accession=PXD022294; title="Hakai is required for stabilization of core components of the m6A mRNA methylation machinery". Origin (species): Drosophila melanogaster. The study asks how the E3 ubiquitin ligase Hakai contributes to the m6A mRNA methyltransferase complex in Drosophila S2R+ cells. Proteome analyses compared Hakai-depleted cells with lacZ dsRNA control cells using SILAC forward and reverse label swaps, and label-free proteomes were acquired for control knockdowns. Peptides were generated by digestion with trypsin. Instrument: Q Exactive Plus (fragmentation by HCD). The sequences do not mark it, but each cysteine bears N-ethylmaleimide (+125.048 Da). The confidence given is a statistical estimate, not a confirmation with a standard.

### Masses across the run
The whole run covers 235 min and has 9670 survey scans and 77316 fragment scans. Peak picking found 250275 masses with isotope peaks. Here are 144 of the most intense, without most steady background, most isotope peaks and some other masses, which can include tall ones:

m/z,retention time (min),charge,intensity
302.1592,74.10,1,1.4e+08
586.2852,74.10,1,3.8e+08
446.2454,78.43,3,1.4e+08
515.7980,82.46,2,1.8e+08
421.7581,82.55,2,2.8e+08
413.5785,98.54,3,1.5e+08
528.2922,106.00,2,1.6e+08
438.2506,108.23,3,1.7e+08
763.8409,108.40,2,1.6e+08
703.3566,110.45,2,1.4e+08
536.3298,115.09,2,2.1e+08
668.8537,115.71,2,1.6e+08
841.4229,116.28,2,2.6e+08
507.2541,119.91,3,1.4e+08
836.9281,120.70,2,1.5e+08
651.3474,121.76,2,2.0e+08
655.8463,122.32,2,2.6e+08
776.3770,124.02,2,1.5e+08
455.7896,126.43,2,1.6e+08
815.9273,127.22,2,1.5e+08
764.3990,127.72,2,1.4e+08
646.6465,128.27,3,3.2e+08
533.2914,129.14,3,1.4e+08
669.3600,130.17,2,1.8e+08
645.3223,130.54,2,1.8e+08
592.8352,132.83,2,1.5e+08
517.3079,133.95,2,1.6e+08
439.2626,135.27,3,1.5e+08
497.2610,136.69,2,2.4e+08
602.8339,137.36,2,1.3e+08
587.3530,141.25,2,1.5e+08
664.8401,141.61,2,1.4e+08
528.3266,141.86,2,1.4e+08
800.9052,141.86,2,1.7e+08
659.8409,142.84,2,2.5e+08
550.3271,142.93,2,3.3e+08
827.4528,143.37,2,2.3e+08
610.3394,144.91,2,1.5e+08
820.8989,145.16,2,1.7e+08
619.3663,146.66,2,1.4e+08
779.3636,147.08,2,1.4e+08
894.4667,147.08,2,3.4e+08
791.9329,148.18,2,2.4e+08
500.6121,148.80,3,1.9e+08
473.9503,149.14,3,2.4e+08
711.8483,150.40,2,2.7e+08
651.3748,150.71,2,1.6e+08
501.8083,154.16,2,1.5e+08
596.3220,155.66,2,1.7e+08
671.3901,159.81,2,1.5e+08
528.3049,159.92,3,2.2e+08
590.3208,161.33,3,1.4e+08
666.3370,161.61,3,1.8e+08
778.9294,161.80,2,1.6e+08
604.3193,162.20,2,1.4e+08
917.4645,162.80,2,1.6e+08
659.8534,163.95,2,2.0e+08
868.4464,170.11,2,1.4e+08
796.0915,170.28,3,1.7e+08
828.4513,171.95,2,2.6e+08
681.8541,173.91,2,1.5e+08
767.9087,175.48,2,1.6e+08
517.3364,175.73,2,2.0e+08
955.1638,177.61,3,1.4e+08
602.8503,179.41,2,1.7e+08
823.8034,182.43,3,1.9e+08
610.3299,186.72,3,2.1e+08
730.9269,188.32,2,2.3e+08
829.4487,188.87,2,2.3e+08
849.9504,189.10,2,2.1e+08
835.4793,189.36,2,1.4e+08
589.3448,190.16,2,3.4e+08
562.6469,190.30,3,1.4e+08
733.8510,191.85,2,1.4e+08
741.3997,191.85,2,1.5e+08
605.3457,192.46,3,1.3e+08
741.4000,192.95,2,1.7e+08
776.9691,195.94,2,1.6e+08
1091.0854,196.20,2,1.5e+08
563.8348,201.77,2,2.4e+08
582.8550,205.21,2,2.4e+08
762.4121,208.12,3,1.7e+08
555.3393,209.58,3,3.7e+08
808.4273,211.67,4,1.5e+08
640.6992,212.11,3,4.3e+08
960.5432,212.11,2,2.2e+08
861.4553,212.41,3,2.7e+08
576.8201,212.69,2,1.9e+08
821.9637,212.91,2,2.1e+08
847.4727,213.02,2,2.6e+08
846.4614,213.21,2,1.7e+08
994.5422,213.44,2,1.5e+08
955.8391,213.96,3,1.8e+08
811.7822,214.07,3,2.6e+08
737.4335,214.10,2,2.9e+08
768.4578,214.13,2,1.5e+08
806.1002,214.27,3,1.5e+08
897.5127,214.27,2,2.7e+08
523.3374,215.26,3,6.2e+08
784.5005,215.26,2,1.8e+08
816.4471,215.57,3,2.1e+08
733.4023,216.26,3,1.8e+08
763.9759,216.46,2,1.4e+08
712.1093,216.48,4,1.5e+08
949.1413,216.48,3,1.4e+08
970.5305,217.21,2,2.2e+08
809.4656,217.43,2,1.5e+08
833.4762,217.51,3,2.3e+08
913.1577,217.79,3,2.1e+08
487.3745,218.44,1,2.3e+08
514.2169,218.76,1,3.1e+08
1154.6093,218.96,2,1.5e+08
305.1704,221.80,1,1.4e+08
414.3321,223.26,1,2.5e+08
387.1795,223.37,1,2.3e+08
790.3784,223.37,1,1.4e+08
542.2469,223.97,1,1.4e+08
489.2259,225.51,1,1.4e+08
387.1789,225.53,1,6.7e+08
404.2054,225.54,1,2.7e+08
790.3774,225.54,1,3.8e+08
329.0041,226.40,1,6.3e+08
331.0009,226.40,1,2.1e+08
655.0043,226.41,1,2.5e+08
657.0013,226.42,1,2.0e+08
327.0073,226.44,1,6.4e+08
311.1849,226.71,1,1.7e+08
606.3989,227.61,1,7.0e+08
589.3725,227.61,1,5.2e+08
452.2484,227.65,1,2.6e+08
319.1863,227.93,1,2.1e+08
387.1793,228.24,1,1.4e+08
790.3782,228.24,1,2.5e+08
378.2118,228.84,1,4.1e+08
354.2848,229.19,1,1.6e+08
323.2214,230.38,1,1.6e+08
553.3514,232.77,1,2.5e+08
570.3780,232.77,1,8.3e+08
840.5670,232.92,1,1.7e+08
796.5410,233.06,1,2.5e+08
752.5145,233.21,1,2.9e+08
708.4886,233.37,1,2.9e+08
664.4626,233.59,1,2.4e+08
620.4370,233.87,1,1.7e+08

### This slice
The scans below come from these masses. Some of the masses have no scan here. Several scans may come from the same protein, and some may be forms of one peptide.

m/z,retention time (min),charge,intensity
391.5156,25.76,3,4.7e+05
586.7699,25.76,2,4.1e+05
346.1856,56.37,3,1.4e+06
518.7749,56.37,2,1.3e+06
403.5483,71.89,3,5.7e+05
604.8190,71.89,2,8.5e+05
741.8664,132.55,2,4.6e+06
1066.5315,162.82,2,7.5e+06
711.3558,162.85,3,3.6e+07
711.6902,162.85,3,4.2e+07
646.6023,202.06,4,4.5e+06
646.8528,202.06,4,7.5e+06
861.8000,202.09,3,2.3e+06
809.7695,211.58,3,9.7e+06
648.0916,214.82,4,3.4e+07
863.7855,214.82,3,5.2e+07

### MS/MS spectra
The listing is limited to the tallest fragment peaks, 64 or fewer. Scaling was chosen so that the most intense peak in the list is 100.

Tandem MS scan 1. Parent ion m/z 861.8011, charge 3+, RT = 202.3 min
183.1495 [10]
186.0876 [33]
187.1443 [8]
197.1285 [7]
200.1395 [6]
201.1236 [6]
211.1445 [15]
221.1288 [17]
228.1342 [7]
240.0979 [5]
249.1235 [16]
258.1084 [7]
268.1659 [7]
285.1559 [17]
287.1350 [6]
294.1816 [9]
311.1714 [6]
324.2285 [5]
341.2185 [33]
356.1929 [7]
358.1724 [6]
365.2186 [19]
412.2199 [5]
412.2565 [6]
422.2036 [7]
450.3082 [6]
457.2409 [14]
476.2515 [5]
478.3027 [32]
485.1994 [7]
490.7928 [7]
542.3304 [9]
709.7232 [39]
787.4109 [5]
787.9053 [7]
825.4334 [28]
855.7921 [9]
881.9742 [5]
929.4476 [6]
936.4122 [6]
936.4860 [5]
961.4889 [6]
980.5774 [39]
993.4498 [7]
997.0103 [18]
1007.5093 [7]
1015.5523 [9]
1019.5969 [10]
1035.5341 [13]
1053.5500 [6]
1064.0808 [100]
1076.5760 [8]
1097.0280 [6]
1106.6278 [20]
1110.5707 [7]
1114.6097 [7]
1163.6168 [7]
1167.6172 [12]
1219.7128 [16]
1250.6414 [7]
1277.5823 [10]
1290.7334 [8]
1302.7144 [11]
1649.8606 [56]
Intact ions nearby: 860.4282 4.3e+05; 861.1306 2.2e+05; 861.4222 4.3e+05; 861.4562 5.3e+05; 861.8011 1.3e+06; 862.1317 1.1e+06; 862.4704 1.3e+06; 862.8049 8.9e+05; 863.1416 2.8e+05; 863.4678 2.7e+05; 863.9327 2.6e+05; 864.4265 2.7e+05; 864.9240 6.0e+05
Best match: GQVATPPVAIPYSPVVAHWFYKR (probable, 90%)
Protein: LD21067p (PAPLA1, Q9VLS7)
Fragment annotation:
y18^2+: 1064.0808
y13: 1649.8606
b2: 186.0876
int. PPVAI: 478.3027
y13^2+: 825.4334
int. PPVA: 365.2186
b3: 285.1559
b5: 457.2409
y10: 1302.7144
int. PPV: 294.1816
y17^2+: 1015.5523
precursor-H2O^3+: 855.7921
b4: 356.1929
int. PVA: 268.1659
y19^2+: 1114.6097
y14^2+: 881.9742
y6: 936.4860
Probable co-eluting peptide: SDQTALSFIYLAAPPK [z=2] - y3 341.2185, y4 412.2565, y9 1019.5969, y10 1106.6278, y11 1219.7128

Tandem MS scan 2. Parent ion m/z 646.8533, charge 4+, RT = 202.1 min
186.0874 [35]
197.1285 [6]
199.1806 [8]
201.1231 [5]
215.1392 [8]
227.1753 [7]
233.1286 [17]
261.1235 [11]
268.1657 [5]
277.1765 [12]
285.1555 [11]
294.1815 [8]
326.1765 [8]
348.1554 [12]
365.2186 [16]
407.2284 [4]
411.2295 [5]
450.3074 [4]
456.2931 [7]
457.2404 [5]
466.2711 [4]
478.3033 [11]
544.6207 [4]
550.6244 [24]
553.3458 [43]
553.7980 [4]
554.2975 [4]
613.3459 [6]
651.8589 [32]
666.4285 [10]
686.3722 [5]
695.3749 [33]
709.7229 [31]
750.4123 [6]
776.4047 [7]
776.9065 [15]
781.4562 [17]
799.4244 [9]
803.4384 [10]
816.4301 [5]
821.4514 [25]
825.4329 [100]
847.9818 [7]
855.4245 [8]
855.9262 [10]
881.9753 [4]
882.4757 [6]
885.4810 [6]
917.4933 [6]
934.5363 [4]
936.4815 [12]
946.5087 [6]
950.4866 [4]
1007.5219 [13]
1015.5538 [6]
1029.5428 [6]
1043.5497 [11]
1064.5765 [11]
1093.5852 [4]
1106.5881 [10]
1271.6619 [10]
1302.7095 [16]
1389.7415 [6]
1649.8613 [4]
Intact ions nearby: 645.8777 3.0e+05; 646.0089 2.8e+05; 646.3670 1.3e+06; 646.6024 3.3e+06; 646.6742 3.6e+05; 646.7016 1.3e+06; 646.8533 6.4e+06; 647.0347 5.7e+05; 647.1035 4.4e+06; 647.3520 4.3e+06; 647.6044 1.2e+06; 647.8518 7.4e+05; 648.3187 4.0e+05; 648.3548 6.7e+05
Best match: GQVATPPVAIPYSPVVAHWFYKR with an M+1 precursor (confident, 99%)
Protein: LD21067p (PAPLA1, Q9VLS7)
Fragment annotation:
y13^2+: 825.4329
b2: 186.0874
y11^2+: 695.3749
y10^2+: 651.8589
y18^3+: 709.7229
b9: 821.4514
y13^3+: 550.6244
int. PY-CO: 233.1286
int. PPVA: 365.2186
y10: 1302.7095
y12^2+: 776.9065
y7: 1007.5219
y6: 936.4815
int. PYS: 348.1554
int. PY: 261.1235
int. PPVAI: 478.3033
b3: 285.1555
b9-H2O: 803.4384
y8: 1106.5881
y5: 799.4244
int. PPV: 294.1815
y15^2+: 917.4933
y11: 1389.7415
b8: 750.4123
y4: 613.3459
y17^2+: 1015.5538
y14^2+ isotope: 882.4757
int. PV: 197.1285
b5: 457.2404
y13-H2O^2+: 816.4301
int. PVA: 268.1657
y11-H2O^2+: 686.3722
y13: 1649.8613
b6: 554.2975
y14^2+: 881.9753
b10: 934.5363
y8^2+: 553.7980

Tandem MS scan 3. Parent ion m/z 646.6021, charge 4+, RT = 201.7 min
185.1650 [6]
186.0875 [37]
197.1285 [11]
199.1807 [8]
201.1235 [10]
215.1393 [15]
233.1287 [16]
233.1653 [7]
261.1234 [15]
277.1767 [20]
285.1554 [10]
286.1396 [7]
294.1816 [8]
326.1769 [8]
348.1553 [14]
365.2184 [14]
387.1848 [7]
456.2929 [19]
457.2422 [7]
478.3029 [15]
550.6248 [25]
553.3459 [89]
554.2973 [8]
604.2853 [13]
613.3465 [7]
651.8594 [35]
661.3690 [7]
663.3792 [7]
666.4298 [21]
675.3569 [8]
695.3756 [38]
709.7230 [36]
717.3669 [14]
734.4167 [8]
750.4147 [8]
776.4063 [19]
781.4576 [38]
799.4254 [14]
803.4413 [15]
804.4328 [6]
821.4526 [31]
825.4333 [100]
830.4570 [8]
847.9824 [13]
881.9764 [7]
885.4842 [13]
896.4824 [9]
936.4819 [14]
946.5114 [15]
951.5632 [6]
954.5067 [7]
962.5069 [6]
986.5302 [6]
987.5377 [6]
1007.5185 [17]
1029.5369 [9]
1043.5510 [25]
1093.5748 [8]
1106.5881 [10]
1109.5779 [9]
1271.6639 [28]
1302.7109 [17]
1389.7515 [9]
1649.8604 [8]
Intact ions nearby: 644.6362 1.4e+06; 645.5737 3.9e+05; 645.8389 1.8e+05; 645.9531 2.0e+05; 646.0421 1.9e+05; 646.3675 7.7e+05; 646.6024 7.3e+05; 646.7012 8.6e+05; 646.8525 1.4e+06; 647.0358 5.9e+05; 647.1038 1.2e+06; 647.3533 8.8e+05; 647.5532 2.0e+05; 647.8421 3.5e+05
Same neutral mass as scan 1, in a different charge state. Recurring here: that scan's b2, b3, b5, y6, y10, y13, y13^2+ and y14^2+.
Best match: GQVATPPVAIPYSPVVAHWFYKR (confident, 99%)
Protein: LD21067p (PAPLA1, Q9VLS7)
Fragment annotation:
y13^2+: 825.4333
y11^2+: 695.3756
b2: 186.0875
y18^3+: 709.7230
y10^2+: 651.8594
b9: 821.4526
y13^3+: 550.6248
y10: 1302.7109
y7: 1007.5185
int. PY-CO: 233.1287
int. PY: 261.1234
b9-H2O: 803.4413
int. PPVAI: 478.3029
int. PPVA: 365.2184
y5: 799.4254
y6: 936.4819
int. PYS: 348.1553
int. PV: 197.1285
b3: 285.1554
y8: 1106.5881
y11: 1389.7515
int. PPV: 294.1816
b6: 554.2973
b8: 750.4147
y13: 1649.8604
y14^2+: 881.9764
b5: 457.2422
y4: 613.3465
b9-NH3: 804.4328

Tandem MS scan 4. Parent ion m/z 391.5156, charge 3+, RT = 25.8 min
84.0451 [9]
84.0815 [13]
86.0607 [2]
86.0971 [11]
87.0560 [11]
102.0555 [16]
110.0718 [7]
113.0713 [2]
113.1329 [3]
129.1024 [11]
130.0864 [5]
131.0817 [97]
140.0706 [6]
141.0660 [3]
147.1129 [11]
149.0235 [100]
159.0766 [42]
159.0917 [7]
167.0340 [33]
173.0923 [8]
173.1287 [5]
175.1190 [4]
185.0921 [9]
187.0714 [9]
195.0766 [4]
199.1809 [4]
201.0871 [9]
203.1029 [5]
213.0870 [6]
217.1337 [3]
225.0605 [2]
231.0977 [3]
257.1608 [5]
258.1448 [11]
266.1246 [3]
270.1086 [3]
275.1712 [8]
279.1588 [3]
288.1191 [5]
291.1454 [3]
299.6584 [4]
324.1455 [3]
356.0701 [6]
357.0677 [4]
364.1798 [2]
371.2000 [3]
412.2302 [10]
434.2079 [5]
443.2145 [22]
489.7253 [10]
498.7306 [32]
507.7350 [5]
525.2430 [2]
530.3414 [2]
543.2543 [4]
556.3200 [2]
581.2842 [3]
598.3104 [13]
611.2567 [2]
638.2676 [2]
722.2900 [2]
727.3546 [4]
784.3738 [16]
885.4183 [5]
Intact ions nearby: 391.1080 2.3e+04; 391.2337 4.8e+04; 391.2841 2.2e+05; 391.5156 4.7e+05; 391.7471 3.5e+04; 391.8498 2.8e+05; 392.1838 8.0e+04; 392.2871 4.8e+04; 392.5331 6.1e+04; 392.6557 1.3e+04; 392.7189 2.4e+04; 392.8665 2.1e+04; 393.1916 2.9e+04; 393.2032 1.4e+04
Best match: SAETGEWHQK (confident, 99%)
Protein: LD21067p (PAPLA1, Q9VLS7)
Fragment annotation:
a2: 131.0817
b2: 159.0766
y8-H2O^2+: 498.7306
y7^2+: 443.2145
imm(E): 102.0555
y6: 784.3738
y4: 598.3104
imm(K-NH3): 84.0815
y1: 147.1129
y1-H2O: 129.1024
y2-NH3: 258.1448
y3: 412.2302
imm(E-H2O): 84.0451
int. GE: 187.0714
int. AE: 201.0871
y2: 275.1712
int. AE-CO: 173.0923
imm(H): 110.0718
imm(W): 159.0917
int. ET-H2O: 213.0870
y1-NH3: 130.0864
y7: 885.4183
y2-H2O: 257.1608
y8^2+: 507.7350
y7-H2O^2+: 434.2079
int. ET-CO: 203.1029
b3: 288.1191
y4^2+: 299.6584
y9^2+: 543.2543
y5: 727.3546
b2-H2O: 141.0660
y4-NH3^2+: 291.1454
int. WH: 324.1455
int. HQ: 266.1246
y4-NH3: 581.2842
b3-H2O: 270.1086
int. ET: 231.0977
y5^2+: 364.1798

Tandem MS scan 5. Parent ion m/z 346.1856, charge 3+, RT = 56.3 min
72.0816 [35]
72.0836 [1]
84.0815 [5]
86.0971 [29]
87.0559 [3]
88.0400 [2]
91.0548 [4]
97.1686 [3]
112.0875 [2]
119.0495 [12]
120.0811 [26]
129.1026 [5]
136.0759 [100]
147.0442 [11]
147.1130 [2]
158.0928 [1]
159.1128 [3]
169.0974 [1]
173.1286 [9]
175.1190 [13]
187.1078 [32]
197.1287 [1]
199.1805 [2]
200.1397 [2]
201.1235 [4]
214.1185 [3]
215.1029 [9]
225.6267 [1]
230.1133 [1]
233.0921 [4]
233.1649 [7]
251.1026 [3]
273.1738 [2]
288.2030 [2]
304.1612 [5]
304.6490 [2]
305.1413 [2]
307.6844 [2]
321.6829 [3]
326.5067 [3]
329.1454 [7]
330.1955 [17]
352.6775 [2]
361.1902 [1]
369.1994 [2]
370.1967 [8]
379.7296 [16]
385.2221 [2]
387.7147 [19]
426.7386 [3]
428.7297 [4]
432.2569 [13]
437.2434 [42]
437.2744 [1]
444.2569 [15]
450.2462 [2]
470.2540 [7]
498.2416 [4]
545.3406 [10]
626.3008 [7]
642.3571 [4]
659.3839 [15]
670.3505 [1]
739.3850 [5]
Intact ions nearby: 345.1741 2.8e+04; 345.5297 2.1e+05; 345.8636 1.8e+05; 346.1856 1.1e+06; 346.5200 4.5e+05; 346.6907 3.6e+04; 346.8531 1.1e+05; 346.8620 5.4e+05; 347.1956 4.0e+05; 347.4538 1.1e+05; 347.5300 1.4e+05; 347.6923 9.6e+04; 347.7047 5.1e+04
Best match: YDVNIKER (confident, 99%)
Protein: LD21067p (PAPLA1, Q9VLS7)
Fragment annotation:
imm(Y): 136.0759
y7^2+: 437.2434
imm(V): 72.0816
imm(L/I): 86.0971
y5^2+: 330.1955
y6^2+: 379.7296
y5: 659.3839
y3: 432.2569
y1: 175.1190
y4: 545.3406
int. DV: 215.1029
int. DVN: 329.1454
y2: 304.1612
imm(K-NH3): 84.0815
y7-NH3^2+: 428.7297
y5-NH3: 642.3571
int. VN: 214.1185
imm(N): 87.0559
a2: 251.1026
y5-NH3^2+: 321.6829
imm(D): 88.0400
imm(R-NH3): 112.0875
y4^2+: 273.1738
y1-NH3: 158.0928
Probable co-eluting peptide: VSLLQEHGR [z=3] - b2 187.1078, y3 369.1994, y4 498.2416, y5 626.3008, y6 739.3850

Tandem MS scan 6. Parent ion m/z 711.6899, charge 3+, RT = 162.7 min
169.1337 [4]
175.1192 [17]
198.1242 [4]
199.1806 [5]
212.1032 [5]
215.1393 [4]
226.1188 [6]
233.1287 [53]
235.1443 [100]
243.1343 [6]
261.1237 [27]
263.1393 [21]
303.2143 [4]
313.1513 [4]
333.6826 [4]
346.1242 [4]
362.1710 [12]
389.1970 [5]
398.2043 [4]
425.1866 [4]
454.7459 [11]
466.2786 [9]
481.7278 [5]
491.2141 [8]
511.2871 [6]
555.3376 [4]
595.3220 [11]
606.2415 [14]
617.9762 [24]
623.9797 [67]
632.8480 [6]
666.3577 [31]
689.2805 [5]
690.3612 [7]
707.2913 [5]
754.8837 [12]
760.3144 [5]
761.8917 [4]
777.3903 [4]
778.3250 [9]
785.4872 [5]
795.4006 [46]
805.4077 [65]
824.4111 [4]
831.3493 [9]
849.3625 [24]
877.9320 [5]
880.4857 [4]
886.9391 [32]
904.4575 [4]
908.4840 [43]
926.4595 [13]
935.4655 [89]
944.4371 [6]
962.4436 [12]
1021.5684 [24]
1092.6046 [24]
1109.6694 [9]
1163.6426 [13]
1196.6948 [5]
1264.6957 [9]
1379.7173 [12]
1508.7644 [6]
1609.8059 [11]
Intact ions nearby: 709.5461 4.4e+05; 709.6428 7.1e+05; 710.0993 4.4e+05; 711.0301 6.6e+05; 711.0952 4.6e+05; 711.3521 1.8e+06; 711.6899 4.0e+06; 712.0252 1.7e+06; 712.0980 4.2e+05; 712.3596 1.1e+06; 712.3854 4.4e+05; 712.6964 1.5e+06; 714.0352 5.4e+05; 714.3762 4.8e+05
Best match: YVPYTEDTAALLEAEYKR with an M+1 precursor (confident, 99%)
Protein: LD21067p (PAPLA1, Q9VLS7)
Fragment annotation:
a2: 235.1443
y16^2+: 935.4655
y16^3+: 623.9797
y14^2+: 805.4077
int. PY-CO: 233.1287
y6: 795.4006
y7: 908.4840
y15^2+: 886.9391
y5: 666.3577
int. PY: 261.1237
y9: 1092.6046
y8: 1021.5684
b2: 263.1393
y1: 175.1192
int. PYTED: 606.2415
y16-H2O^2+: 926.4595
y10: 1163.6426
y12: 1379.7173
y13^2+: 754.8837
int. PYT: 362.1710
y14: 1609.8059
y4: 595.3220
y7^2+: 454.7459
y3: 466.2786
y11: 1264.6957
int. PYTE: 491.2141
y12^2+: 690.3612
y11^2+: 632.8480
y13: 1508.7644
int. LE: 243.1343
y8^2+: 511.2871
y6-H2O^2+: 389.1970
int. PYTEDT: 707.2913
y15-H2O^2+: 877.9320
y2: 303.2143
y6-H2O: 777.3903
y6^2+: 398.2043
y5^2+: 333.6826
int. LE-CO: 215.1393
int. TED: 346.1242

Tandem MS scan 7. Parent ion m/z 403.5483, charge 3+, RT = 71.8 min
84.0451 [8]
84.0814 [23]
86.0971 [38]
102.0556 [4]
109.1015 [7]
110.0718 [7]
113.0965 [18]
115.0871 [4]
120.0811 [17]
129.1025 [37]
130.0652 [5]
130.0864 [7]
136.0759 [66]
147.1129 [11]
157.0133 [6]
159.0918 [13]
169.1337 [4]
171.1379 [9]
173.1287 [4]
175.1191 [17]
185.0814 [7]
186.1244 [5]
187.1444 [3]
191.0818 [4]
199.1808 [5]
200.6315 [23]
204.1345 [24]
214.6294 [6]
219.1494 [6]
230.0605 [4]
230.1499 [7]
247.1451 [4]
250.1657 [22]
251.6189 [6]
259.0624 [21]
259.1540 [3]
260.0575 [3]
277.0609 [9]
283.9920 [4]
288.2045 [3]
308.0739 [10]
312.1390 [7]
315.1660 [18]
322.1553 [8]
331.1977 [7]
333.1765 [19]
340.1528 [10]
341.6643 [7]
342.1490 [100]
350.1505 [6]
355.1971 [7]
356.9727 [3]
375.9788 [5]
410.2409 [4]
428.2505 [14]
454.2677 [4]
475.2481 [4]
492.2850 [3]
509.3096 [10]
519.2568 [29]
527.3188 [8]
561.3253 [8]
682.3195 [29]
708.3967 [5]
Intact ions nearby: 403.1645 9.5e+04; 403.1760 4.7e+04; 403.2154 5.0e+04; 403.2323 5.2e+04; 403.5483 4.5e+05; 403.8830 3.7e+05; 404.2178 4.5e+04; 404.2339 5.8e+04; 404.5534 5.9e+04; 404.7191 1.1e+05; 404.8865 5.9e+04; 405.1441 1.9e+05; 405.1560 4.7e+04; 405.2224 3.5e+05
Best match: TKTPVYWEGK (confident, 99%)
Protein: LD21067p (PAPLA1, Q9VLS7)
Fragment annotation:
imm(Y): 136.0759
y1-H2O: 129.1025
y4: 519.2568
y5: 682.3195
y2: 204.1345
imm(K-NH3): 84.0814
y3: 333.1765
y3-H2O: 315.1660
b4: 428.2505
imm(W): 159.0918
y1: 147.1129
b5-H2O: 509.3096
b5: 527.3188
imm(E-H2O): 84.0451
y1-NH3: 130.0864
b3: 331.1977
b2: 230.1499
y5^2+: 341.6643
b4^2+: 214.6294
y4-NH3^2+: 251.6189
y2-H2O: 186.1244
b4-H2O: 410.2409
imm(E): 102.0556

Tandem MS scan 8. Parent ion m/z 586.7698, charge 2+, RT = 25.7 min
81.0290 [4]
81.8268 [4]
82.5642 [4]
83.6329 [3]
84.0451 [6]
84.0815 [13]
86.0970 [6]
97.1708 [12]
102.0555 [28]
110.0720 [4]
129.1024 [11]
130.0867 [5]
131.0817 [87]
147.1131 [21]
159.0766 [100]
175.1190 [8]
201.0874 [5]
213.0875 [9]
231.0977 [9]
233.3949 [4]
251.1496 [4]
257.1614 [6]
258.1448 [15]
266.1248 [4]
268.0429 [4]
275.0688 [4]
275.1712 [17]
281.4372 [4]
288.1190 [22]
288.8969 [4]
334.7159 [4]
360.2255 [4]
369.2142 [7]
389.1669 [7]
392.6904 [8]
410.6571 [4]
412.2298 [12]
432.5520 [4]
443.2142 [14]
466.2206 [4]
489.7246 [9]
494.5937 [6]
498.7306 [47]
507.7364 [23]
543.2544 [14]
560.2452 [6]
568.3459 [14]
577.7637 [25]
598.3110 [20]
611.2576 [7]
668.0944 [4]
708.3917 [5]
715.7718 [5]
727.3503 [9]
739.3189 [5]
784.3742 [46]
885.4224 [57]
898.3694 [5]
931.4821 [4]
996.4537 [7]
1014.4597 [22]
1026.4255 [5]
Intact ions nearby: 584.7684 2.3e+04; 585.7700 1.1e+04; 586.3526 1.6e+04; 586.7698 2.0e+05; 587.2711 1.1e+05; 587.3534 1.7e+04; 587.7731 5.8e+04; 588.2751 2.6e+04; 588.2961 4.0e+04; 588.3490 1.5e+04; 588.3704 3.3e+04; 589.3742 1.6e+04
The same neutral mass as scan 4, at another charge and at about the same time. The peaks in common include that scan's y3, y4, y5, y6, y7, y7^2+, y8^2+ and y9^2+.
Best match: SAETGEWHQK (confident, 99%)
Protein: LD21067p (PAPLA1, Q9VLS7)
Fragment annotation:
b2: 159.0766
a2: 131.0817
y7: 885.4224
y8-H2O^2+: 498.7306
y6: 784.3742
imm(E): 102.0555
precursor-H2O^2+: 577.7637
y8^2+: 507.7364
y8: 1014.4597
b3: 288.1190
y1: 147.1131
y4: 598.3110
y2: 275.1712
y2-NH3: 258.1448
y9^2+: 543.2544
y7^2+: 443.2142
imm(K-NH3): 84.0815
y3: 412.2298
y1-H2O: 129.1024
int. ET-H2O: 213.0875
y5: 727.3503
int. ET: 231.0977
y6^2+: 392.6904
y8-H2O: 996.4537
b4: 389.1669
imm(E-H2O): 84.0451
y2-H2O: 257.1614
y1-NH3: 130.0867
b9: 1026.4255
int. AE: 201.0874
b8: 898.3694
imm(H): 110.0720
int. HQ: 266.1248

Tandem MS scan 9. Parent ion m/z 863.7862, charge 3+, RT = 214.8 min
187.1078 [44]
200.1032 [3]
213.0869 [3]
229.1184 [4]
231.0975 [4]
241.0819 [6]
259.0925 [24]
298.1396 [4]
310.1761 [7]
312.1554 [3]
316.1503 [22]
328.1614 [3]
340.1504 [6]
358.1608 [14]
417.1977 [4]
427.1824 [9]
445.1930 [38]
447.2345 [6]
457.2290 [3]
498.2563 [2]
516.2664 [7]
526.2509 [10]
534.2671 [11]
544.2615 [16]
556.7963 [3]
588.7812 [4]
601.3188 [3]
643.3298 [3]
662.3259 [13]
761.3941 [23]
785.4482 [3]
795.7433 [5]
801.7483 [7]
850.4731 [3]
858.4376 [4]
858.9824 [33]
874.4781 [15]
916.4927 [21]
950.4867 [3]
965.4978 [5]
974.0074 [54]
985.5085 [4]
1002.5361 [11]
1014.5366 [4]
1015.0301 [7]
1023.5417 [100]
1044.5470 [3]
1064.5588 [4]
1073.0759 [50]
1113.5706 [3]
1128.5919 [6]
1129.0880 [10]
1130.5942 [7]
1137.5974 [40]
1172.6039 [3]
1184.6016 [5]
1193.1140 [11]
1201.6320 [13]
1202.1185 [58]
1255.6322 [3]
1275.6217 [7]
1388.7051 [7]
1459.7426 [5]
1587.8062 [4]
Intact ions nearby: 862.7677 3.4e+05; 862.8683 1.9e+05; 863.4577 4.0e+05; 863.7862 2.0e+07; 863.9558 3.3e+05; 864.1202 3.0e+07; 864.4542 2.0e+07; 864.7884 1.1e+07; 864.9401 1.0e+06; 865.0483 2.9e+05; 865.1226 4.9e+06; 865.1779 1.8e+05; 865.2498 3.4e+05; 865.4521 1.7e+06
Best match: SVEEVVDDFRVIAQQLVQSHYK (probable, 90%)
Protein: LD21067p (PAPLA1, Q9VLS7)
Fragment annotation:
y17^2+: 1023.5417
y20^2+: 1202.1185
y16^2+: 974.0074
y18^2+: 1073.0759
b2: 187.1078
y19^2+: 1137.5974
b4: 445.1930
y14^2+: 858.9824
int. EE: 259.0925
y6: 761.3941
b3: 316.1503
y15^2+: 916.4927
b5: 544.2615
y7: 874.4781
int. VEE: 358.1608
y5: 662.3259
y10: 1201.6320
y4: 534.2671
y8: 1002.5361
y20-H2O^2+: 1193.1140
b5-H2O: 526.2509
y19-NH3^2+: 1129.0880
b4-H2O: 427.1824
y9: 1130.5942
y20^3+: 801.7483
a5: 516.2664
y2: 310.1761
b12: 1388.7051
y17-NH3^2+: 1015.0301
b11: 1275.6217
int. EE-H2O: 241.0819
y3: 447.2345
y19-H2O^2+: 1128.5919
int. VEE-H2O: 340.1504
b13: 1459.7426
y10-NH3: 1184.6016
y16-NH3^2+: 965.4978
y18-NH3^2+: 1064.5588
y17-H2O^2+: 1014.5366
int. VE: 229.1184
a4: 417.1977
int. EE-CO: 231.0975
b15^2+: 858.4376
y8-NH3: 985.5085
b10^2+: 588.7812
b3-H2O: 298.1396
b14: 1587.8062
y13^2+: 785.4482
int. AQQ: 328.1614
b6: 643.3298
y9-NH3: 1113.5706
y9-H2O^2+: 556.7963
y10^2+: 601.3188
int. VEEV: 457.2290
y14-NH3^2+: 850.4731
int. AQ: 200.1032

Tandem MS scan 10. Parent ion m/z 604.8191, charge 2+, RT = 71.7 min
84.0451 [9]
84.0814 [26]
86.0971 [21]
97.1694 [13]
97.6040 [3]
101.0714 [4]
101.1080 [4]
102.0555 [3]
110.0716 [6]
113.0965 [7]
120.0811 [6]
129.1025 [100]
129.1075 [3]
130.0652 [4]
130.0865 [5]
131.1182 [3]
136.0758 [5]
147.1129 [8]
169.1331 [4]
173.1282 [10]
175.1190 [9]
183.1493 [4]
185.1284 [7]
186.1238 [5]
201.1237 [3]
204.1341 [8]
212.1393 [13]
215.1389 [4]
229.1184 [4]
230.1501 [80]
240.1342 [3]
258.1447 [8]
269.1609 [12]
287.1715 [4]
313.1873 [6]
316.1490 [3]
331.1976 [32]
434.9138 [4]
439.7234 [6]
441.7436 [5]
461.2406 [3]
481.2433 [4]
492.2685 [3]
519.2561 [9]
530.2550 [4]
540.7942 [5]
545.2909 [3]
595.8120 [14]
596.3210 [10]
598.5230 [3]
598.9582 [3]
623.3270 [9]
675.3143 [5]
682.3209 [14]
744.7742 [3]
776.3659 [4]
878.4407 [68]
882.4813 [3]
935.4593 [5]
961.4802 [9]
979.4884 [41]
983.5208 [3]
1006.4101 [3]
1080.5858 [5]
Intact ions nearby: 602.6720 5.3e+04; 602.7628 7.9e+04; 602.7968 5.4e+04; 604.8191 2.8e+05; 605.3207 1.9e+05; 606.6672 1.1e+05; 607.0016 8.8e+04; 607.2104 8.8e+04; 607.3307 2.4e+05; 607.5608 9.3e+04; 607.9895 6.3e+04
Same neutral mass as scan 7, in a different charge state and at about the same time. Recurring here: that scan's b2, b3, y1, y2, y4 and y5.
Best match: TKTPVYWEGK (confident, 99%)
Protein: LD21067p (PAPLA1, Q9VLS7)
Fragment annotation:
y1-H2O: 129.1025
b2: 230.1501
y7: 878.4407
y8: 979.4884
b3: 331.1976
imm(K-NH3): 84.0814
precursor-H2O^2+: 595.8120
y5: 682.3209
b2-H2O: 212.1393
y4: 519.2561
imm(E-H2O): 84.0451
y8-H2O: 961.4802
y2: 204.1341
y1: 147.1129
y7^2+: 439.7234
b3-H2O: 313.1873
imm(Y): 136.0758
int. PVYWE: 675.3143
y1-NH3: 130.0865
y2-H2O: 186.1238
y8-H2O^2+: 481.2433
imm(K): 101.1080
imm(E): 102.0555
y9-H2O^2+: 545.2909
int. TPVY: 461.2406
y3-NH3: 316.1490

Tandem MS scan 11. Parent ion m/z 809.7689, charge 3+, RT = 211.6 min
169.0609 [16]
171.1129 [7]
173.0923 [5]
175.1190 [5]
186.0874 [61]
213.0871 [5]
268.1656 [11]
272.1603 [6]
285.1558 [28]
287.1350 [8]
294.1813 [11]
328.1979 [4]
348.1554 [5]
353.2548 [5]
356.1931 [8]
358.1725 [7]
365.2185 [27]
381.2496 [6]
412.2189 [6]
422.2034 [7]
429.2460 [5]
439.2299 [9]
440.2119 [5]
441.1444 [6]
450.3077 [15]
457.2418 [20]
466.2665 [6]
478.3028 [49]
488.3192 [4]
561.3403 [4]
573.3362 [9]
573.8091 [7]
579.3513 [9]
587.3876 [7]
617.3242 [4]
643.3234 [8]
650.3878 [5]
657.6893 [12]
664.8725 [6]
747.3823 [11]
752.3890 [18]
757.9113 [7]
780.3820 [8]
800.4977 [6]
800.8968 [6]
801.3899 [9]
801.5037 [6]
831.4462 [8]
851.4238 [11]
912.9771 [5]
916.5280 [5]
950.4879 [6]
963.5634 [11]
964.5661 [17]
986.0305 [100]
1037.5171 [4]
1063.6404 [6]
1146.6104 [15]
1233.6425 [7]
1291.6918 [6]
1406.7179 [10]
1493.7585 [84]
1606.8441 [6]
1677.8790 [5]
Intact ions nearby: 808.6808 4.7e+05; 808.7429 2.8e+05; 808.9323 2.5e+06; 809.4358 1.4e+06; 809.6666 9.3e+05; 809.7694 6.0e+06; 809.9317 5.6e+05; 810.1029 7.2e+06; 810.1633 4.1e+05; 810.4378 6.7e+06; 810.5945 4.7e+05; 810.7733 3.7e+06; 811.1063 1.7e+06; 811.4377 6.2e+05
Relative to scan 3, this peptide measures about 156.09 Da lighter. The peaks in common include that scan's b2, b3 and b5. Shifted by that mass: that scan's y5 to 643.3234 (y4 here), y6 to 780.3820 (y5 here), y7 to 851.4238 (y6 here), y8 to 950.4879 (y7 here), y10 to 1146.6104 (y9 here).
Best match: GQVATPPVAIPYSPVVAHWFYK (confident, 99%)
Protein: LD21067p (PAPLA1, Q9VLS7)
Fragment annotation:
b19^2+: 986.0305
y12: 1493.7585
b2: 186.0874
int. PPVAI: 478.3028
b3: 285.1558
int. PPVA: 365.2185
b5: 457.2418
b2-NH3: 169.0609
y9: 1146.6104
y12^2+: 747.3823
int. PPV: 294.1813
y6: 851.4238
int. PVA: 268.1656
b5-H2O: 439.2299
b4: 356.1931
y5: 780.3820
y4: 643.3234
int. VA: 171.1129
y9^2+: 573.8091
y10: 1233.6425
y7: 950.4879
y13: 1606.8441
int. PVAI: 381.2496
int. VAT: 272.1603
int. AT: 173.0923
a5: 429.2460
b10-H2O: 916.5280
y14: 1677.8790
int. PYS: 348.1554
b5-NH3: 440.2119
a4: 328.1979
y10^2+: 617.3242

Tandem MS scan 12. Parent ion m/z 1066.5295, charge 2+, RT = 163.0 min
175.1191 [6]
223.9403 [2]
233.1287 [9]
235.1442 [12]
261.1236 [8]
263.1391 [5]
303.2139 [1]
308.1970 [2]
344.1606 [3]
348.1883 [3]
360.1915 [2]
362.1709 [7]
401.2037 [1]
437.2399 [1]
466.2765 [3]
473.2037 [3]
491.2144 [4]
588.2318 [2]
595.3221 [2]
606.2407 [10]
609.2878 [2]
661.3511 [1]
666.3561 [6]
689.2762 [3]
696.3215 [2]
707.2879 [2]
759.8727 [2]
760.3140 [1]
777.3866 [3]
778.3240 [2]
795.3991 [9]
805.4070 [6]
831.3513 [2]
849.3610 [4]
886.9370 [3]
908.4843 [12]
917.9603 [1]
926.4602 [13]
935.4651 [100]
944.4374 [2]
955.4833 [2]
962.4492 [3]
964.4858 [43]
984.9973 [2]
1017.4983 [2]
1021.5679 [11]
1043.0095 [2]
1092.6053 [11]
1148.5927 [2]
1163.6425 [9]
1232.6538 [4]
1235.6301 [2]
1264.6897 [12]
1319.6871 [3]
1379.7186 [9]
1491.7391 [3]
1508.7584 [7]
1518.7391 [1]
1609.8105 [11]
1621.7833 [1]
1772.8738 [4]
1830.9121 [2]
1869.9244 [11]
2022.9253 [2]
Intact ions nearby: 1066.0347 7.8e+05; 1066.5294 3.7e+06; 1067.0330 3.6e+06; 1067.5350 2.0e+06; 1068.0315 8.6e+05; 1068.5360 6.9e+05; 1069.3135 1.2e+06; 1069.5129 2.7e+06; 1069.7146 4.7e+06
Best match: YVPYTEDTAALLEAEYKR (confident, 99%)
Protein: LD21067p (PAPLA1, Q9VLS7)
Fragment annotation:
y16^2+: 935.4651
y16-H2O^2+: 926.4602
y7: 908.4843
y11: 1264.6897
a2: 235.1442
y9: 1092.6053
y8: 1021.5679
y16: 1869.9244
y14: 1609.8105
int. PYTED: 606.2407
y12: 1379.7186
int. PY-CO: 233.1287
y6: 795.3991
y10: 1163.6425
int. PY: 261.1236
y13: 1508.7584
int. PYT: 362.1709
y5: 666.3561
y1: 175.1191
y14^2+: 805.4070
b2: 263.1391
int. PYTE: 491.2144
y15: 1772.8738
y3: 466.2765
y6-H2O: 777.3866
y13-NH3: 1491.7391
y15^2+: 886.9370
int. PYT-H2O: 344.1606
y4: 595.3221
int. PYTEDT: 707.2879
b3: 360.1915
y17^2+: 984.9973
y2: 303.2139
Probable co-eluting peptide: TTPPIEGDSPPTYLEAIGGSK [z=2] - y4 348.1883, y7 661.3511, y12 1232.6538, y13 1319.6871, y18 1830.9121

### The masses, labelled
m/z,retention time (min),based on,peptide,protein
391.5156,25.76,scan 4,SAETGEWHQK,PAPLA1
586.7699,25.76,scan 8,SAETGEWHQK,PAPLA1
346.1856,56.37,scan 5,YDVNIKER,PAPLA1
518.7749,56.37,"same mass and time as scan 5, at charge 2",YDVNIKER,PAPLA1
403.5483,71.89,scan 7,TKTPVYWEGK,PAPLA1
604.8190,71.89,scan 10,TKTPVYWEGK,PAPLA1
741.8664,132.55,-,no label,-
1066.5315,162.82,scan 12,YVPYTEDTAALLEAEYKR,PAPLA1
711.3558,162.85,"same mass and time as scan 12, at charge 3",YVPYTEDTAALLEAEYKR,PAPLA1
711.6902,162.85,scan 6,YVPYTEDTAALLEAEYKR with an M+1 precursor,PAPLA1
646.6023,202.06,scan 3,GQVATPPVAIPYSPVVAHWFYKR,PAPLA1
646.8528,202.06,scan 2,GQVATPPVAIPYSPVVAHWFYKR with an M+1 precursor,PAPLA1
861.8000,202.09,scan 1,GQVATPPVAIPYSPVVAHWFYKR,PAPLA1
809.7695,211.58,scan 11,GQVATPPVAIPYSPVVAHWFYK,PAPLA1
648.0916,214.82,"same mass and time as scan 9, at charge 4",SVEEVVDDFRVIAQQLVQSHYK,PAPLA1
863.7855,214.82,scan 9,SVEEVVDDFRVIAQQLVQSHYK,PAPLA1

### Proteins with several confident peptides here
- Scans 1, 2, 3, 4, 5, 6, 7, 8, 9, 10, 11 and 12: 7 peptides of LD21067p (PAPLA1, Q9VLS7). These scans cover residues 1362-1384, 1423-1440, 1458-1485 and 1564-1585 of its 2016 residues.